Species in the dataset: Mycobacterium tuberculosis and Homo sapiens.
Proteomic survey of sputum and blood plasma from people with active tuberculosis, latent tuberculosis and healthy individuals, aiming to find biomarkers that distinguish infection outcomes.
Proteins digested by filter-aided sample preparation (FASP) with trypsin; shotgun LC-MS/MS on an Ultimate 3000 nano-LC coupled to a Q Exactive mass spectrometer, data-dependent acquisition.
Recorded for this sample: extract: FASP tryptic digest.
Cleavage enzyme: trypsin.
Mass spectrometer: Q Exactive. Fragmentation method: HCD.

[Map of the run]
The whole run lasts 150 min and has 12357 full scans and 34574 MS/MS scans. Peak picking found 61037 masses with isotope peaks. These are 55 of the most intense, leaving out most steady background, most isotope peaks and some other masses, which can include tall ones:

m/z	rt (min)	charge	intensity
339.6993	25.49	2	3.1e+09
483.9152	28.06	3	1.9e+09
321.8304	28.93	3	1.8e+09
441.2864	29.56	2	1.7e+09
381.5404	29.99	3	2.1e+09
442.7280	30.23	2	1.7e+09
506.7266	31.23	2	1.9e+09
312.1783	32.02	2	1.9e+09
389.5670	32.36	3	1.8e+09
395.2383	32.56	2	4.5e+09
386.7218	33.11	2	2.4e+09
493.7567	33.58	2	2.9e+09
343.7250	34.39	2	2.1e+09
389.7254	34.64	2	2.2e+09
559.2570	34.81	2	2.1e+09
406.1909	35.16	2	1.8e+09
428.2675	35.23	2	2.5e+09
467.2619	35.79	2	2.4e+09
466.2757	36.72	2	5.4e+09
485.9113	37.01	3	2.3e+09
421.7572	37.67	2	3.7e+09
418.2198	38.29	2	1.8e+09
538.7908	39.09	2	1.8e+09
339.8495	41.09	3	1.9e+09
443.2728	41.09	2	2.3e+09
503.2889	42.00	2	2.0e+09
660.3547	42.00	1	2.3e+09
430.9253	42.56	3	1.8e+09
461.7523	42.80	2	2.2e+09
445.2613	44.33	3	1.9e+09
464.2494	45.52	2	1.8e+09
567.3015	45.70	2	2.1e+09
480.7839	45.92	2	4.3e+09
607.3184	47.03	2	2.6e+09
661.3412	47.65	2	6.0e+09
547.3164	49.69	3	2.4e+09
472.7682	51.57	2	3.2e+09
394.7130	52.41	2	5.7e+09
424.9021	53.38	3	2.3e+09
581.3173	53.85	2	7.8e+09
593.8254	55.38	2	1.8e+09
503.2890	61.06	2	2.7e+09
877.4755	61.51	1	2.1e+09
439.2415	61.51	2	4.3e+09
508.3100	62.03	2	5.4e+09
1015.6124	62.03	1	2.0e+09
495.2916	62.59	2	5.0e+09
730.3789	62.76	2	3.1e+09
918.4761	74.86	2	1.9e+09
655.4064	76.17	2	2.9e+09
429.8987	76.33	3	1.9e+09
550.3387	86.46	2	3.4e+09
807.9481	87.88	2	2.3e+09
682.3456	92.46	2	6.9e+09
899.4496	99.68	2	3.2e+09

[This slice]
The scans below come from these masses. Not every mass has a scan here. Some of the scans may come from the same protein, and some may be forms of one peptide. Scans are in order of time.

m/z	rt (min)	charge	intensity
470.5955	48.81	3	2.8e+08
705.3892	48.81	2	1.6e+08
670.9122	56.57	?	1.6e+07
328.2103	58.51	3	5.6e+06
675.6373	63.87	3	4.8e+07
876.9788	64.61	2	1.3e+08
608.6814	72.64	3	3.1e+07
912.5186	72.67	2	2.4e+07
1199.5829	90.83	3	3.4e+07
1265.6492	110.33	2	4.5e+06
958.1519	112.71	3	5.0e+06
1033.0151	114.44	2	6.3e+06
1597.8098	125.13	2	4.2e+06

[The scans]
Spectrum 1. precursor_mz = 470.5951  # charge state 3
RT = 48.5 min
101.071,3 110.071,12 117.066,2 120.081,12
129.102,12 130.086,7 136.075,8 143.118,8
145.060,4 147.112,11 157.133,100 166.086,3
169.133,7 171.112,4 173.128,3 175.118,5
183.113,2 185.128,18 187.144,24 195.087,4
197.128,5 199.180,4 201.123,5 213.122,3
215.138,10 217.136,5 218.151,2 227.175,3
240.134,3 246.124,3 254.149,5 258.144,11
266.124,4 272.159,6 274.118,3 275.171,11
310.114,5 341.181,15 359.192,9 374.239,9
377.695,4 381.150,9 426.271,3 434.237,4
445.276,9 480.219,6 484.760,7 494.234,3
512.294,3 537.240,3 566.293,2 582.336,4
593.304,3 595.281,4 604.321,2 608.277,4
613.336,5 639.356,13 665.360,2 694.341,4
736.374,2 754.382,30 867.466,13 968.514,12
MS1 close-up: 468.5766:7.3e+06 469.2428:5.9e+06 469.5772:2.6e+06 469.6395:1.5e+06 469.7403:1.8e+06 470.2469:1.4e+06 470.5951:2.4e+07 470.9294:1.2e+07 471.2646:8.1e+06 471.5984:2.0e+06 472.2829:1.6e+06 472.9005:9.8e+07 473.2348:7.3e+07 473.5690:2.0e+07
Fragment assignments: a2 at 157.133; y8 at 754.382; internal LT-CO at 187.144; b2 at 185.128; y7 at 639.356; y9 at 867.466; y1-H2O at 129.102; y10 at 968.514; imm(H) at 110.071; y3-NH3 at 258.144; y3 at 275.171; y1 at 147.112; internal LT at 215.138; y5 at 445.276; y4 at 374.239; internal DGHA at 381.150; internal SGLT at 359.192; internal GL-CO at 143.118; y1-NH3 at 130.086; y10(2+) at 484.760; b3 at 272.159; b3-H2O at 254.149; y2-NH3 at 201.123; internal LT-H2O at 197.128; internal DGH at 310.114; internal GH at 195.087; internal SG at 145.060; internal GL at 171.112; y6 at 582.336; y9(2+) at 434.237; internal GHA at 266.124; y8(2+) at 377.695; y2 at 218.151; y13-H2O(2+) at 604.321; y8-H2O at 736.374; internal SG-CO at 117.066
ID: AISGLTIDGHAVGAK
Probability correct: 0.99
From: IgGFc-binding protein (FCGBP, Q9Y6R7)

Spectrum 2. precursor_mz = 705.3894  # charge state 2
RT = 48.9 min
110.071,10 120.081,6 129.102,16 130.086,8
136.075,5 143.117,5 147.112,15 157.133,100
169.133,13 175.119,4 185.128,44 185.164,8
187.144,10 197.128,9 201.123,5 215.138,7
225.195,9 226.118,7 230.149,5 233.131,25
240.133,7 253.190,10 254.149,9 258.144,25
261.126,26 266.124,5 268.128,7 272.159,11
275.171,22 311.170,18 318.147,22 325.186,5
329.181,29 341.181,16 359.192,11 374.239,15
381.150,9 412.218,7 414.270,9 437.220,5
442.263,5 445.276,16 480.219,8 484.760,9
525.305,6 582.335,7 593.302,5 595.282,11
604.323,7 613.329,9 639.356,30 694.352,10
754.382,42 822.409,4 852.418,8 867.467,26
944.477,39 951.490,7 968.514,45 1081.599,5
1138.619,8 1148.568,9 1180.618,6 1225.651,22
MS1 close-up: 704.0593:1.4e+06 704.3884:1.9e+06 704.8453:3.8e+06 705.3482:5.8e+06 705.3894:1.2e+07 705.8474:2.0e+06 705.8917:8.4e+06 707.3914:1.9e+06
Same neutral mass as scan 1, in a different charge state and at about the same time. Shared peaks include scan 1's y4, y5, y6, y7, y8, y9, y10 and y10(2+).
Fragment assignments: a2 at 157.133; y10 at 968.514; b2 at 185.128; y8 at 754.382; y7 at 639.356; b4 at 329.181; y9 at 867.467; y3-NH3 at 258.144; y13 at 1225.651; y3 at 275.171; b4-H2O at 311.170; y5 at 445.276; y1-H2O at 129.102; y1 at 147.112; y4 at 374.239; internal SGLT at 359.192; b3 at 272.159; internal LT-CO at 187.144; imm(H) at 110.071; a5 at 414.270; y10(2+) at 484.760; internal LT-H2O at 197.128; b3-H2O at 254.149; internal DGHA at 381.150; y13(2+) at 613.329; y1-NH3 at 130.086; y12 at 1138.619; internal LT at 215.138; y13-H2O(2+) at 604.323; y6 at 582.335; y10-NH3 at 951.490; b6-H2O at 525.305; y11 at 1081.599; y2-NH3 at 201.123; internal GHA at 266.124; b5 at 442.263
ID: AISGLTIDGHAVGAK
Probability correct: 0.99
From: IgGFc-binding protein (FCGBP, Q9Y6R7)

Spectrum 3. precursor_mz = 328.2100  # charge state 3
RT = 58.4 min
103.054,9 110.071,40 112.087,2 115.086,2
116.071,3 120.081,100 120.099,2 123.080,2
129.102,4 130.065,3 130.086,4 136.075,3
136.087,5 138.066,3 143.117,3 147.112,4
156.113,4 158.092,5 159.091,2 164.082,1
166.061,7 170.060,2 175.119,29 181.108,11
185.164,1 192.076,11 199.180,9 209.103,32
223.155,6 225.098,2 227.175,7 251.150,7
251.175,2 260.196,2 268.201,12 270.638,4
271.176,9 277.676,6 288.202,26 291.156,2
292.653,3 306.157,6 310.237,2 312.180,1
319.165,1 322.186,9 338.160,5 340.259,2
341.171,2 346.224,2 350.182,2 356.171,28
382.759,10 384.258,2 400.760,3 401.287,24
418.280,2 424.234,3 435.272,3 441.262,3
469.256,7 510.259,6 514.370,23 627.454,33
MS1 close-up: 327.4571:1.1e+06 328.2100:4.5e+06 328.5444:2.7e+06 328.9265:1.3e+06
Fragment assignments: imm(F) at 120.081; imm(H) at 110.071; y5 at 627.454; internal AH at 209.103; y1 at 175.119; b3 at 356.171; y2 at 288.202; y3 at 401.287; y4 at 514.370; internal AH-CO at 181.108; y6(2+) at 382.759; internal AHL at 322.186; y2-NH3 at 271.176; internal LL-CO at 199.180; internal LL at 227.175; internal HL at 251.150; b4 at 469.256; internal HL-CO at 223.155; y1-NH3 at 158.092; b3-H2O at 338.160; a4 at 441.262; internal AHLL at 435.272; y3-NH3 at 384.258; y7(2+) at 418.280; internal LLI at 340.259; imm(R-NH3) at 112.087
ID: FAHLLILR
Probability correct: 0.99
From: Alpha-1-acid glycoprotein 1 (ORM1, P02763)

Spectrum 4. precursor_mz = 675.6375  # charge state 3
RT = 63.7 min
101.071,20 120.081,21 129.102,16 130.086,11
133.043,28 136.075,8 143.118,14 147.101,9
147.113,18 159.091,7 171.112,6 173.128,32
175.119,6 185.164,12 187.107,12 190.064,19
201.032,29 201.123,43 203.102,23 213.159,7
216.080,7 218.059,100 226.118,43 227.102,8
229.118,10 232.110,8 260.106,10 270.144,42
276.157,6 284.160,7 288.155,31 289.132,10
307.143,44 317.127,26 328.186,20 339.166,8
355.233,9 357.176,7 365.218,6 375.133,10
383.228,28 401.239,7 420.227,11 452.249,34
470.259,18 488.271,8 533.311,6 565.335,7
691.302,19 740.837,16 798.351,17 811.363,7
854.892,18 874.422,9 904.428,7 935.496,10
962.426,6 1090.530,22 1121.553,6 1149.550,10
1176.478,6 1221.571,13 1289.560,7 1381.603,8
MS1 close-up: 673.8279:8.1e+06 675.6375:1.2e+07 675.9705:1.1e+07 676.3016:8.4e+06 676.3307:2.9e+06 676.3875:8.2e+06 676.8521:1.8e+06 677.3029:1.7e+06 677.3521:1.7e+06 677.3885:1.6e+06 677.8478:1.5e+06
Fragment assignments: b2 at 218.059; y2 at 307.143; imm(C(cam)) at 133.043; b3 at 317.127; y10 at 1090.530; internal VLD at 328.186; y12(2+) at 691.302; a2 at 190.064; y15(2+) at 854.892; y1 at 147.113; y14(2+) at 798.351; y1-H2O at 129.102; y13(2+) at 740.837; y11 at 1221.571; y1-NH3 at 130.086; y3 at 420.227; internal DVC[Carbamidomethyl] at 375.133; a3 at 289.132; y12 at 1381.603; y16(2+) at 904.428; y4 at 533.311
ID: GC[Carbamidomethyl]VLDVC[Carbamidomethyl]MGGGDRDILC[Carbamidomethyl]K
Probability correct: 0.99
From: IgGFc-binding protein (FCGBP, Q9Y6R7)

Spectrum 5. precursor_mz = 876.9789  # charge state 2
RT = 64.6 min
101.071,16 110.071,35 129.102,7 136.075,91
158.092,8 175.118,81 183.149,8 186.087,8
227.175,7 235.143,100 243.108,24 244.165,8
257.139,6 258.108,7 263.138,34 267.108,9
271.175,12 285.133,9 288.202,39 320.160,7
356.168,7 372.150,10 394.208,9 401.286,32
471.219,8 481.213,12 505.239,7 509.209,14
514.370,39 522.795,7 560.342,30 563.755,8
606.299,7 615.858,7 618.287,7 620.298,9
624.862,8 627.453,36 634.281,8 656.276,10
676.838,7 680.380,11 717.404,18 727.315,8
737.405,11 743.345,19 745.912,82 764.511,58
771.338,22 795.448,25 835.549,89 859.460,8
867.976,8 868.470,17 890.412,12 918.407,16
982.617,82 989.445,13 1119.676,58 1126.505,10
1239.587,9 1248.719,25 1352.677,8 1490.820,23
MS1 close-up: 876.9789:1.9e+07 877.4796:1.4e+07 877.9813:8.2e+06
Against scan 3, this peptide measures about 770.34 Da heavier. Shared peaks include scan 3's y1, y2, y3, y4 and y5. Shifted by that mass: that scan's b3 to 1126.505 (b10 here), b4 to 1239.587 (b11 here).
Fragment assignments: a2 at 235.143; imm(Y) at 136.075; y7 at 835.549; y13(2+) at 745.912; y8 at 982.617; y1 at 175.118; y9 at 1119.676; y6 at 764.511; y2 at 288.202; y4 at 514.370; y5 at 627.453; imm(H) at 110.071; b2 at 263.138; y3 at 401.286; y9(2+) at 560.342; y10 at 1248.719; y14(2+) at 795.448; internal GGQ at 243.108; y13 at 1490.820; b7 at 771.338; a7 at 743.345; y12(2+) at 717.404; precursor-NH3(2+) at 868.470; imm(Q) at 101.071; b8 at 918.407; b9 at 989.445; y2-NH3 at 271.175; a8 at 890.412; y13-NH3(2+) at 737.405; y11-NH3(2+) at 680.380; b10 at 1126.505; internal GGQE at 372.150; internal EH at 267.108; internal HF at 285.133; b11(2+) at 620.298; b11 at 1239.587; b10(2+) at 563.755; y10(2+) at 624.862; precursor-H2O(2+) at 867.976; b6 at 634.281; y1-NH3 at 158.092; internal GQ at 186.087; b12 at 1352.677; b3 at 320.160; y10-H2O(2+) at 615.858; internal QE at 258.108; internal LL at 227.175; internal HFA at 356.168; b12(2+) at 676.838; b5 at 505.239; internal HF-CO at 257.139
ID: YVGGQEHFAHLLILR
Probability correct: 0.99
From: Alpha-1-acid glycoprotein 1 (ORM1, P02763)

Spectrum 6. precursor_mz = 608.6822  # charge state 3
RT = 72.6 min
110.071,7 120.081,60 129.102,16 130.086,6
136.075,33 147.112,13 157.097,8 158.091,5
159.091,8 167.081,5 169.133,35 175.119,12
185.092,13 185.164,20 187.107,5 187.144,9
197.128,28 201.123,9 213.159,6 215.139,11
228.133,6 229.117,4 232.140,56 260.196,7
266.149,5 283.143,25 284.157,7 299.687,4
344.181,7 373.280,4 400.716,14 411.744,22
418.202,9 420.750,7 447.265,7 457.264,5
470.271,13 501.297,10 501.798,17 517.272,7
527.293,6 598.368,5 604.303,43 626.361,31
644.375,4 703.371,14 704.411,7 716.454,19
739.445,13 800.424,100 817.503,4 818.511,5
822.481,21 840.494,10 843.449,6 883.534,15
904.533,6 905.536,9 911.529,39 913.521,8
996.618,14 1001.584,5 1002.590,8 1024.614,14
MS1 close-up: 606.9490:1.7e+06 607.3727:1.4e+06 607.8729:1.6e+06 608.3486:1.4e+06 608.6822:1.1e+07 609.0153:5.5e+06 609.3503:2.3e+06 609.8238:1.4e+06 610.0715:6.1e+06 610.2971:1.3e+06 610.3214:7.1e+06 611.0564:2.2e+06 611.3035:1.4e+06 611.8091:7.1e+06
Fragment assignments: y8 at 800.424; b2-NH3(2+) at 120.081; y2 at 232.140; y6 at 604.303; b9 at 911.529; internal PV-CO at 169.133; b6 at 626.361; internal PV at 197.128; b8-H2O(2+) at 411.744; b8-H2O at 822.481; internal VL-CO at 185.164; internal GV-CO at 129.102; a9 at 883.534; b10 at 1024.614; y8(2+) at 400.716; a10 at 996.618; y7 at 703.371; b4 at 470.271; b7 at 739.445; y1 at 175.119; internal LT at 215.139; b8 at 840.494; internal LT-CO at 187.144; y4 at 418.202; internal GV at 157.097; b8(2+) at 420.750; y5 at 517.272; b9-H2O(2+) at 447.265; b5 at 527.293; internal VL at 213.159; y1-NH3 at 158.091; internal VS at 187.107; a6 at 598.368
ID: VRVN[Deamidated]GVLTALPVSVADGR
Probability correct: 0.90
From: IgGFc-binding protein (FCGBP, Q9Y6R7)

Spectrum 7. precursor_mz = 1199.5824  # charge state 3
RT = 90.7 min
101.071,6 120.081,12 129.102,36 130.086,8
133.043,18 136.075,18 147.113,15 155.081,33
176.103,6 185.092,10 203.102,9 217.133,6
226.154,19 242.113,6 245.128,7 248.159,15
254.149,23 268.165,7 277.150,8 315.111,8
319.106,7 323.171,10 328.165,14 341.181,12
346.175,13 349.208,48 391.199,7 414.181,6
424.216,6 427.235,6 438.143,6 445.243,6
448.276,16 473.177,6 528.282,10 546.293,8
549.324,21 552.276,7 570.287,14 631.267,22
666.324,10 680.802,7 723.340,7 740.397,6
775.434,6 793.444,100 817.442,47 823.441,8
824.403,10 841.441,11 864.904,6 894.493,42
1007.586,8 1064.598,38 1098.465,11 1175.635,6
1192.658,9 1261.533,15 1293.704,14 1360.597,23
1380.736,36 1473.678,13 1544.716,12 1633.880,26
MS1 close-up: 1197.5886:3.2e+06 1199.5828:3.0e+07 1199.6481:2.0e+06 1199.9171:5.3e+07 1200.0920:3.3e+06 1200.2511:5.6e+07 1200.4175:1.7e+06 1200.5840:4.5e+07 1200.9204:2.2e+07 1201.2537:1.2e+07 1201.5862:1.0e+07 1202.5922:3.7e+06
Fragment assignments: y7 at 793.444; y3 at 349.208; y16(2+) at 817.442; y8 at 894.493; y10 at 1064.598; y13 at 1380.736; y1-H2O at 129.102; internal PG at 155.081; y16 at 1633.880; internal PGV at 254.149; b11 at 1360.597; b10(2+) at 631.267; y5 at 549.324; imm(C(cam)) at 133.043; imm(Y) at 136.075; y4 at 448.276; y1 at 147.113; b10 at 1261.533; y2 at 248.159; internal TPF-H2O at 328.165; internal PGVSTQ at 570.287; y12 at 1293.704; b12 at 1473.678; internal TPF at 346.175; imm(F) at 120.081; internal PGVS at 341.181; b13 at 1544.716; b9 at 1098.465; b5 at 666.324; internal TT-H2O at 185.092; y11 at 1192.658; internal TT at 203.102; y1-NH3 at 130.086; internal GC[Carbamidomethyl]P at 315.111; internal PFTVT at 546.293; b11(2+) at 680.802; b3 at 391.199; internal PF at 245.128; b6 at 723.340; internal GTC[Carbamidomethyl] at 319.106; internal PFTV at 445.243; internal C[Carbamidomethyl]PGV at 414.181; y11-NH3 at 1175.635; internal PF-CO at 217.133; b15-H2O(2+) at 864.904; internal C[Carbamidomethyl]NY at 438.143; imm(Q) at 101.071; y7-H2O at 775.434
ID: KFDFQGTC[Carbamidomethyl]NYVLATTGC[Carbamidomethyl]PGVSTQGLTPFTVTTK
Probability correct: 0.99
From: IgGFc-binding protein (FCGBP, Q9Y6R7)

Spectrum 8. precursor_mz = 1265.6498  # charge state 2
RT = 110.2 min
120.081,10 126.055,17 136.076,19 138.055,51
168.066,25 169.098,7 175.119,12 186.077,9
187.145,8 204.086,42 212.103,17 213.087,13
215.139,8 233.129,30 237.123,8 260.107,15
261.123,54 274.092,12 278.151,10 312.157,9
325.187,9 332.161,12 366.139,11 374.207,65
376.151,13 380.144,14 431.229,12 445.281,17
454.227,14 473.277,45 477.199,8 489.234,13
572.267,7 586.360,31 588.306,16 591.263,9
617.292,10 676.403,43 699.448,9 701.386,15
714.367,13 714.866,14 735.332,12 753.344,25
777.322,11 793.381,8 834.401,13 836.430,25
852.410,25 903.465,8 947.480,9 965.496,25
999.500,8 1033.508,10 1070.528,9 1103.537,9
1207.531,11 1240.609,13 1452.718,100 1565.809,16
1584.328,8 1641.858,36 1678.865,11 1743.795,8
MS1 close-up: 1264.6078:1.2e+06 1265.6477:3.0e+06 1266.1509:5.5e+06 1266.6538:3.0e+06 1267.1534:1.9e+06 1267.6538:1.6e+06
Fragment assignments: y13 at 1452.718; internal PYL at 374.207; internal PYLV at 473.277; y6 at 676.403; internal PYLVL at 586.360; b8 at 965.496; y7 at 836.430; b6 at 753.344; b7 at 852.410; imm(Y) at 136.076; y14 at 1565.809; internal PDVAA at 454.227; b3 at 380.144; internal YDP at 376.151; internal DPYL at 489.234; b7-H2O at 834.401; internal PAYV at 431.229; internal PAY at 332.161; b6-H2O at 735.332; y15 at 1678.865; internal PDVAAY at 617.292; b8-H2O at 947.480; internal PDV at 312.157; y9 at 1070.528; y8 at 999.500; a2 at 237.123; b4 at 477.199
ID: TYDPYLVLIPDVAAYC[Carbamidomethyl]PAYVVK
Probability correct: 0.90
From: IgGFc-binding protein (FCGBP, Q9Y6R7)

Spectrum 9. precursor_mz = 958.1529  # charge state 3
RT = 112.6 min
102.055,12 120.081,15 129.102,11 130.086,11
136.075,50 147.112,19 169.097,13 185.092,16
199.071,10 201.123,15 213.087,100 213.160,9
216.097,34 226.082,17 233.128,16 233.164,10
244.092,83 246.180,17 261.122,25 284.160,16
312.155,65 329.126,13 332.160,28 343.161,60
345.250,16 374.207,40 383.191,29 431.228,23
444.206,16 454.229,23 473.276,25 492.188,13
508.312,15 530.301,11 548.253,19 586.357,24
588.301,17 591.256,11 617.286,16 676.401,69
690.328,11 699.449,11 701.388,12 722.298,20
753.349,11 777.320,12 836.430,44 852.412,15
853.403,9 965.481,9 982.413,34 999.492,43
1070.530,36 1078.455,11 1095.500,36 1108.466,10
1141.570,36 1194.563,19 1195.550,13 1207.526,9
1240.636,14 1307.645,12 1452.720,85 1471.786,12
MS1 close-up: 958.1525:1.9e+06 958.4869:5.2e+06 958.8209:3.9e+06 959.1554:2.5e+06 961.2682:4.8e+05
Against scan 8, the neutral mass is about 342.15 Da heavier. The peaks in common include that scan's y6, y7, y8, y9 and y13. Moved by the same mass: that scan's b3 to 722.298 (b6 here), b6 to 1095.500 (b9 here), b7 to 1194.563 (b10 here), b8 to 1307.645 (b11 here).
Fragment assignments: internal DP at 213.087; y13 at 1452.720; b2 at 244.092; y6 at 676.401; internal PDV at 312.155; b3 at 343.161; imm(Y) at 136.075; y7 at 836.430; y8 at 999.492; internal PYL at 374.207; y9 at 1070.530; y10 at 1141.570; b9 at 1095.500; b8 at 982.413; a2 at 216.097; internal PDVA at 383.191; internal PAY at 332.160; internal PY at 261.122; internal PYLV at 473.276; internal PYLVL at 586.357; internal PAYV at 431.228; internal PDVAA at 454.229; b6 at 722.298; b10 at 1194.563; y1 at 147.112; b2-H2O at 226.082; y2 at 246.180; y3 at 345.250; internal DP-CO at 185.092; b4 at 444.206; internal PY-CO at 233.128; internal VT at 201.123; y4 at 508.312; y11 at 1240.636; internal AYC[Carbamidomethyl]P at 492.188; internal C[Carbamidomethyl]PA at 329.126; internal PA at 169.097; b11 at 1307.645; imm(E) at 102.055; y1-NH3 at 130.086; y1-H2O at 129.102; internal LV at 213.160
ID: NEVTYDPYLVLIPDVAAYC[Carbamidomethyl]PAYVVK
Probability correct: 0.99
From: IgGFc-binding protein (FCGBP, Q9Y6R7)

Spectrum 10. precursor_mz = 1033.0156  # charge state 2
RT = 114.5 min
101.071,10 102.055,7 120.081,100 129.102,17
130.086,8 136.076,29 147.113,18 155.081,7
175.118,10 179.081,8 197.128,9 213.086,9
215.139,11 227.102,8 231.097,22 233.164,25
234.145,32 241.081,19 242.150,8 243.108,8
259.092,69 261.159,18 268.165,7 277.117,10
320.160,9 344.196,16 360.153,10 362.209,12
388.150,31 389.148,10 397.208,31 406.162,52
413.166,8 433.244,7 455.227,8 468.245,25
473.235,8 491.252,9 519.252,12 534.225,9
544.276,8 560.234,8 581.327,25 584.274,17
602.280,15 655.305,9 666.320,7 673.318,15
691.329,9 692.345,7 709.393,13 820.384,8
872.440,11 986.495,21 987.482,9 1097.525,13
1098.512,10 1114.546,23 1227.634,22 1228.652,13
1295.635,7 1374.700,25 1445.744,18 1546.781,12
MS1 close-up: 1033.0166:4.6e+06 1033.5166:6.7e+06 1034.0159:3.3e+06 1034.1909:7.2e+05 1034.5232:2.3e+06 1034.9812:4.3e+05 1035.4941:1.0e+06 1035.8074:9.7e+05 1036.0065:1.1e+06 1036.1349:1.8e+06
Fragment assignments: imm(F) at 120.081; b2 at 259.092; b3 at 406.162; y2 at 234.145; y3 at 397.208; b3-H2O at 388.150; imm(Y) at 136.076; internal FL-CO at 233.164; y5 at 581.327; y4 at 468.245; y11 at 1374.700; y9 at 1114.546; y10 at 1227.634; a2 at 231.097; y8 at 986.495; b2-H2O at 241.081; y1 at 147.113; y12 at 1445.744; internal FL at 261.159; y1-H2O at 129.102; internal FLT-H2O at 344.196; b5-H2O at 602.280; b6-H2O at 673.318; y6 at 709.393; y9-NH3 at 1097.525; internal FLT at 362.209; b4 at 519.252; y13 at 1546.781; internal LT at 215.139; y7 at 872.440; imm(Q) at 101.071; internal EF at 277.117; b6 at 691.329; internal TAF at 320.160; internal LT-H2O at 197.128; a4 at 491.252; b7-H2O at 820.384; y1-NH3 at 130.086; internal QN at 243.108; internal LQ at 242.150; a1 at 102.055; internal FLTA at 433.244
ID: EEFLTAFLQNYQLAYSK
Probability correct: 0.99
From: IgGFc-binding protein (FCGBP, Q9Y6R7)

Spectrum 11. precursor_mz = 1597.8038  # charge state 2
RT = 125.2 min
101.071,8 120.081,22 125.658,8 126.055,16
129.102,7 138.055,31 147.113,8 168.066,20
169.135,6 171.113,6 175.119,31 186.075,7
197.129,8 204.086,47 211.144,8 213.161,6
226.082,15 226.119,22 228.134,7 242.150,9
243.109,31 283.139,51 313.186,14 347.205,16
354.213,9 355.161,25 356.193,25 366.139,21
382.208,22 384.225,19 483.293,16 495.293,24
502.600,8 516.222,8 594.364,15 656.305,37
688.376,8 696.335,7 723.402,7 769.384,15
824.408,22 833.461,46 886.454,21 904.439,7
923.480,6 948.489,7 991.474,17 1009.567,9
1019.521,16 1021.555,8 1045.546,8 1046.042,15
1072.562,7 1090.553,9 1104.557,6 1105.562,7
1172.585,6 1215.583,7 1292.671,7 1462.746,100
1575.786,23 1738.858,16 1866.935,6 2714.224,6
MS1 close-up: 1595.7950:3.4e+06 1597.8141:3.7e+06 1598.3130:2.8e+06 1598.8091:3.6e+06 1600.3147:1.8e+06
Fragment assignments: y13 at 1462.746; internal PGQ at 283.139; y7 at 833.461; b6-H2O at 656.305; y1 at 175.119; internal QVQ at 356.193; internal PGQVL at 495.293; internal PGQV at 382.208; imm(F) at 120.081; b8 at 886.454; y9 at 1019.521; y15 at 1738.858; b7-H2O at 769.384; y10 at 1090.553; imm(Q) at 101.071; b11 at 1215.583; y8 at 948.489; y10-H2O at 1072.562; y16 at 1866.935
ID: EYPGQVLVDDVLQYLPFQAADGQVQVFR
Probability correct: 0.90
From: IgGFc-binding protein (FCGBP, Q9Y6R7)

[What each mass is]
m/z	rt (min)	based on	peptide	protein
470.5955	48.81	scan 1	AISGLTIDGHAVGAK	FCGBP
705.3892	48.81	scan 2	AISGLTIDGHAVGAK	FCGBP
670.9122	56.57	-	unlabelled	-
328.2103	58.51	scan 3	FAHLLILR	ORM1
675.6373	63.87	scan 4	GC[Carbamidomethyl]VLDVC[Carbamidomethyl]MGGGDRDILC[Carbamidomethyl]K	FCGBP
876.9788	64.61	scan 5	YVGGQEHFAHLLILR	ORM1
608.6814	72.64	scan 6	VRVN[Deamidated]GVLTALPVSVADGR	FCGBP
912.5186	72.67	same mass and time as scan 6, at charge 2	VRVN[Deamidated]GVLTALPVSVADGR	FCGBP
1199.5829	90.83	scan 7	KFDFQGTC[Carbamidomethyl]NYVLATTGC[Carbamidomethyl]PGVSTQGLTPFTVTTK	FCGBP
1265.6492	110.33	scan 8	TYDPYLVLIPDVAAYC[Carbamidomethyl]PAYVVK	FCGBP
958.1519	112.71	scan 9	NEVTYDPYLVLIPDVAAYC[Carbamidomethyl]PAYVVK	FCGBP
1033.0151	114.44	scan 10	EEFLTAFLQNYQLAYSK	FCGBP
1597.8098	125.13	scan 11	EYPGQVLVDDVLQYLPFQAADGQVQVFR	FCGBP

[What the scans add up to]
- Scans 1, 2, 4, 6, 7, 8, 9, 10 and 11: 8 peptides of IgGFc-binding protein (FCGBP, Q9Y6R7). These scans cover residues 34-50, 325-349, 366-380, 937-964, 1688-1720, 1754-1771 and 1904-1921 of its 5405 residues.
- Scans 3 and 5: 2 peptides of Alpha-1-acid glycoprotein 1 (ORM1, P02763). These scans cover residues 109-123 of its 201 residues.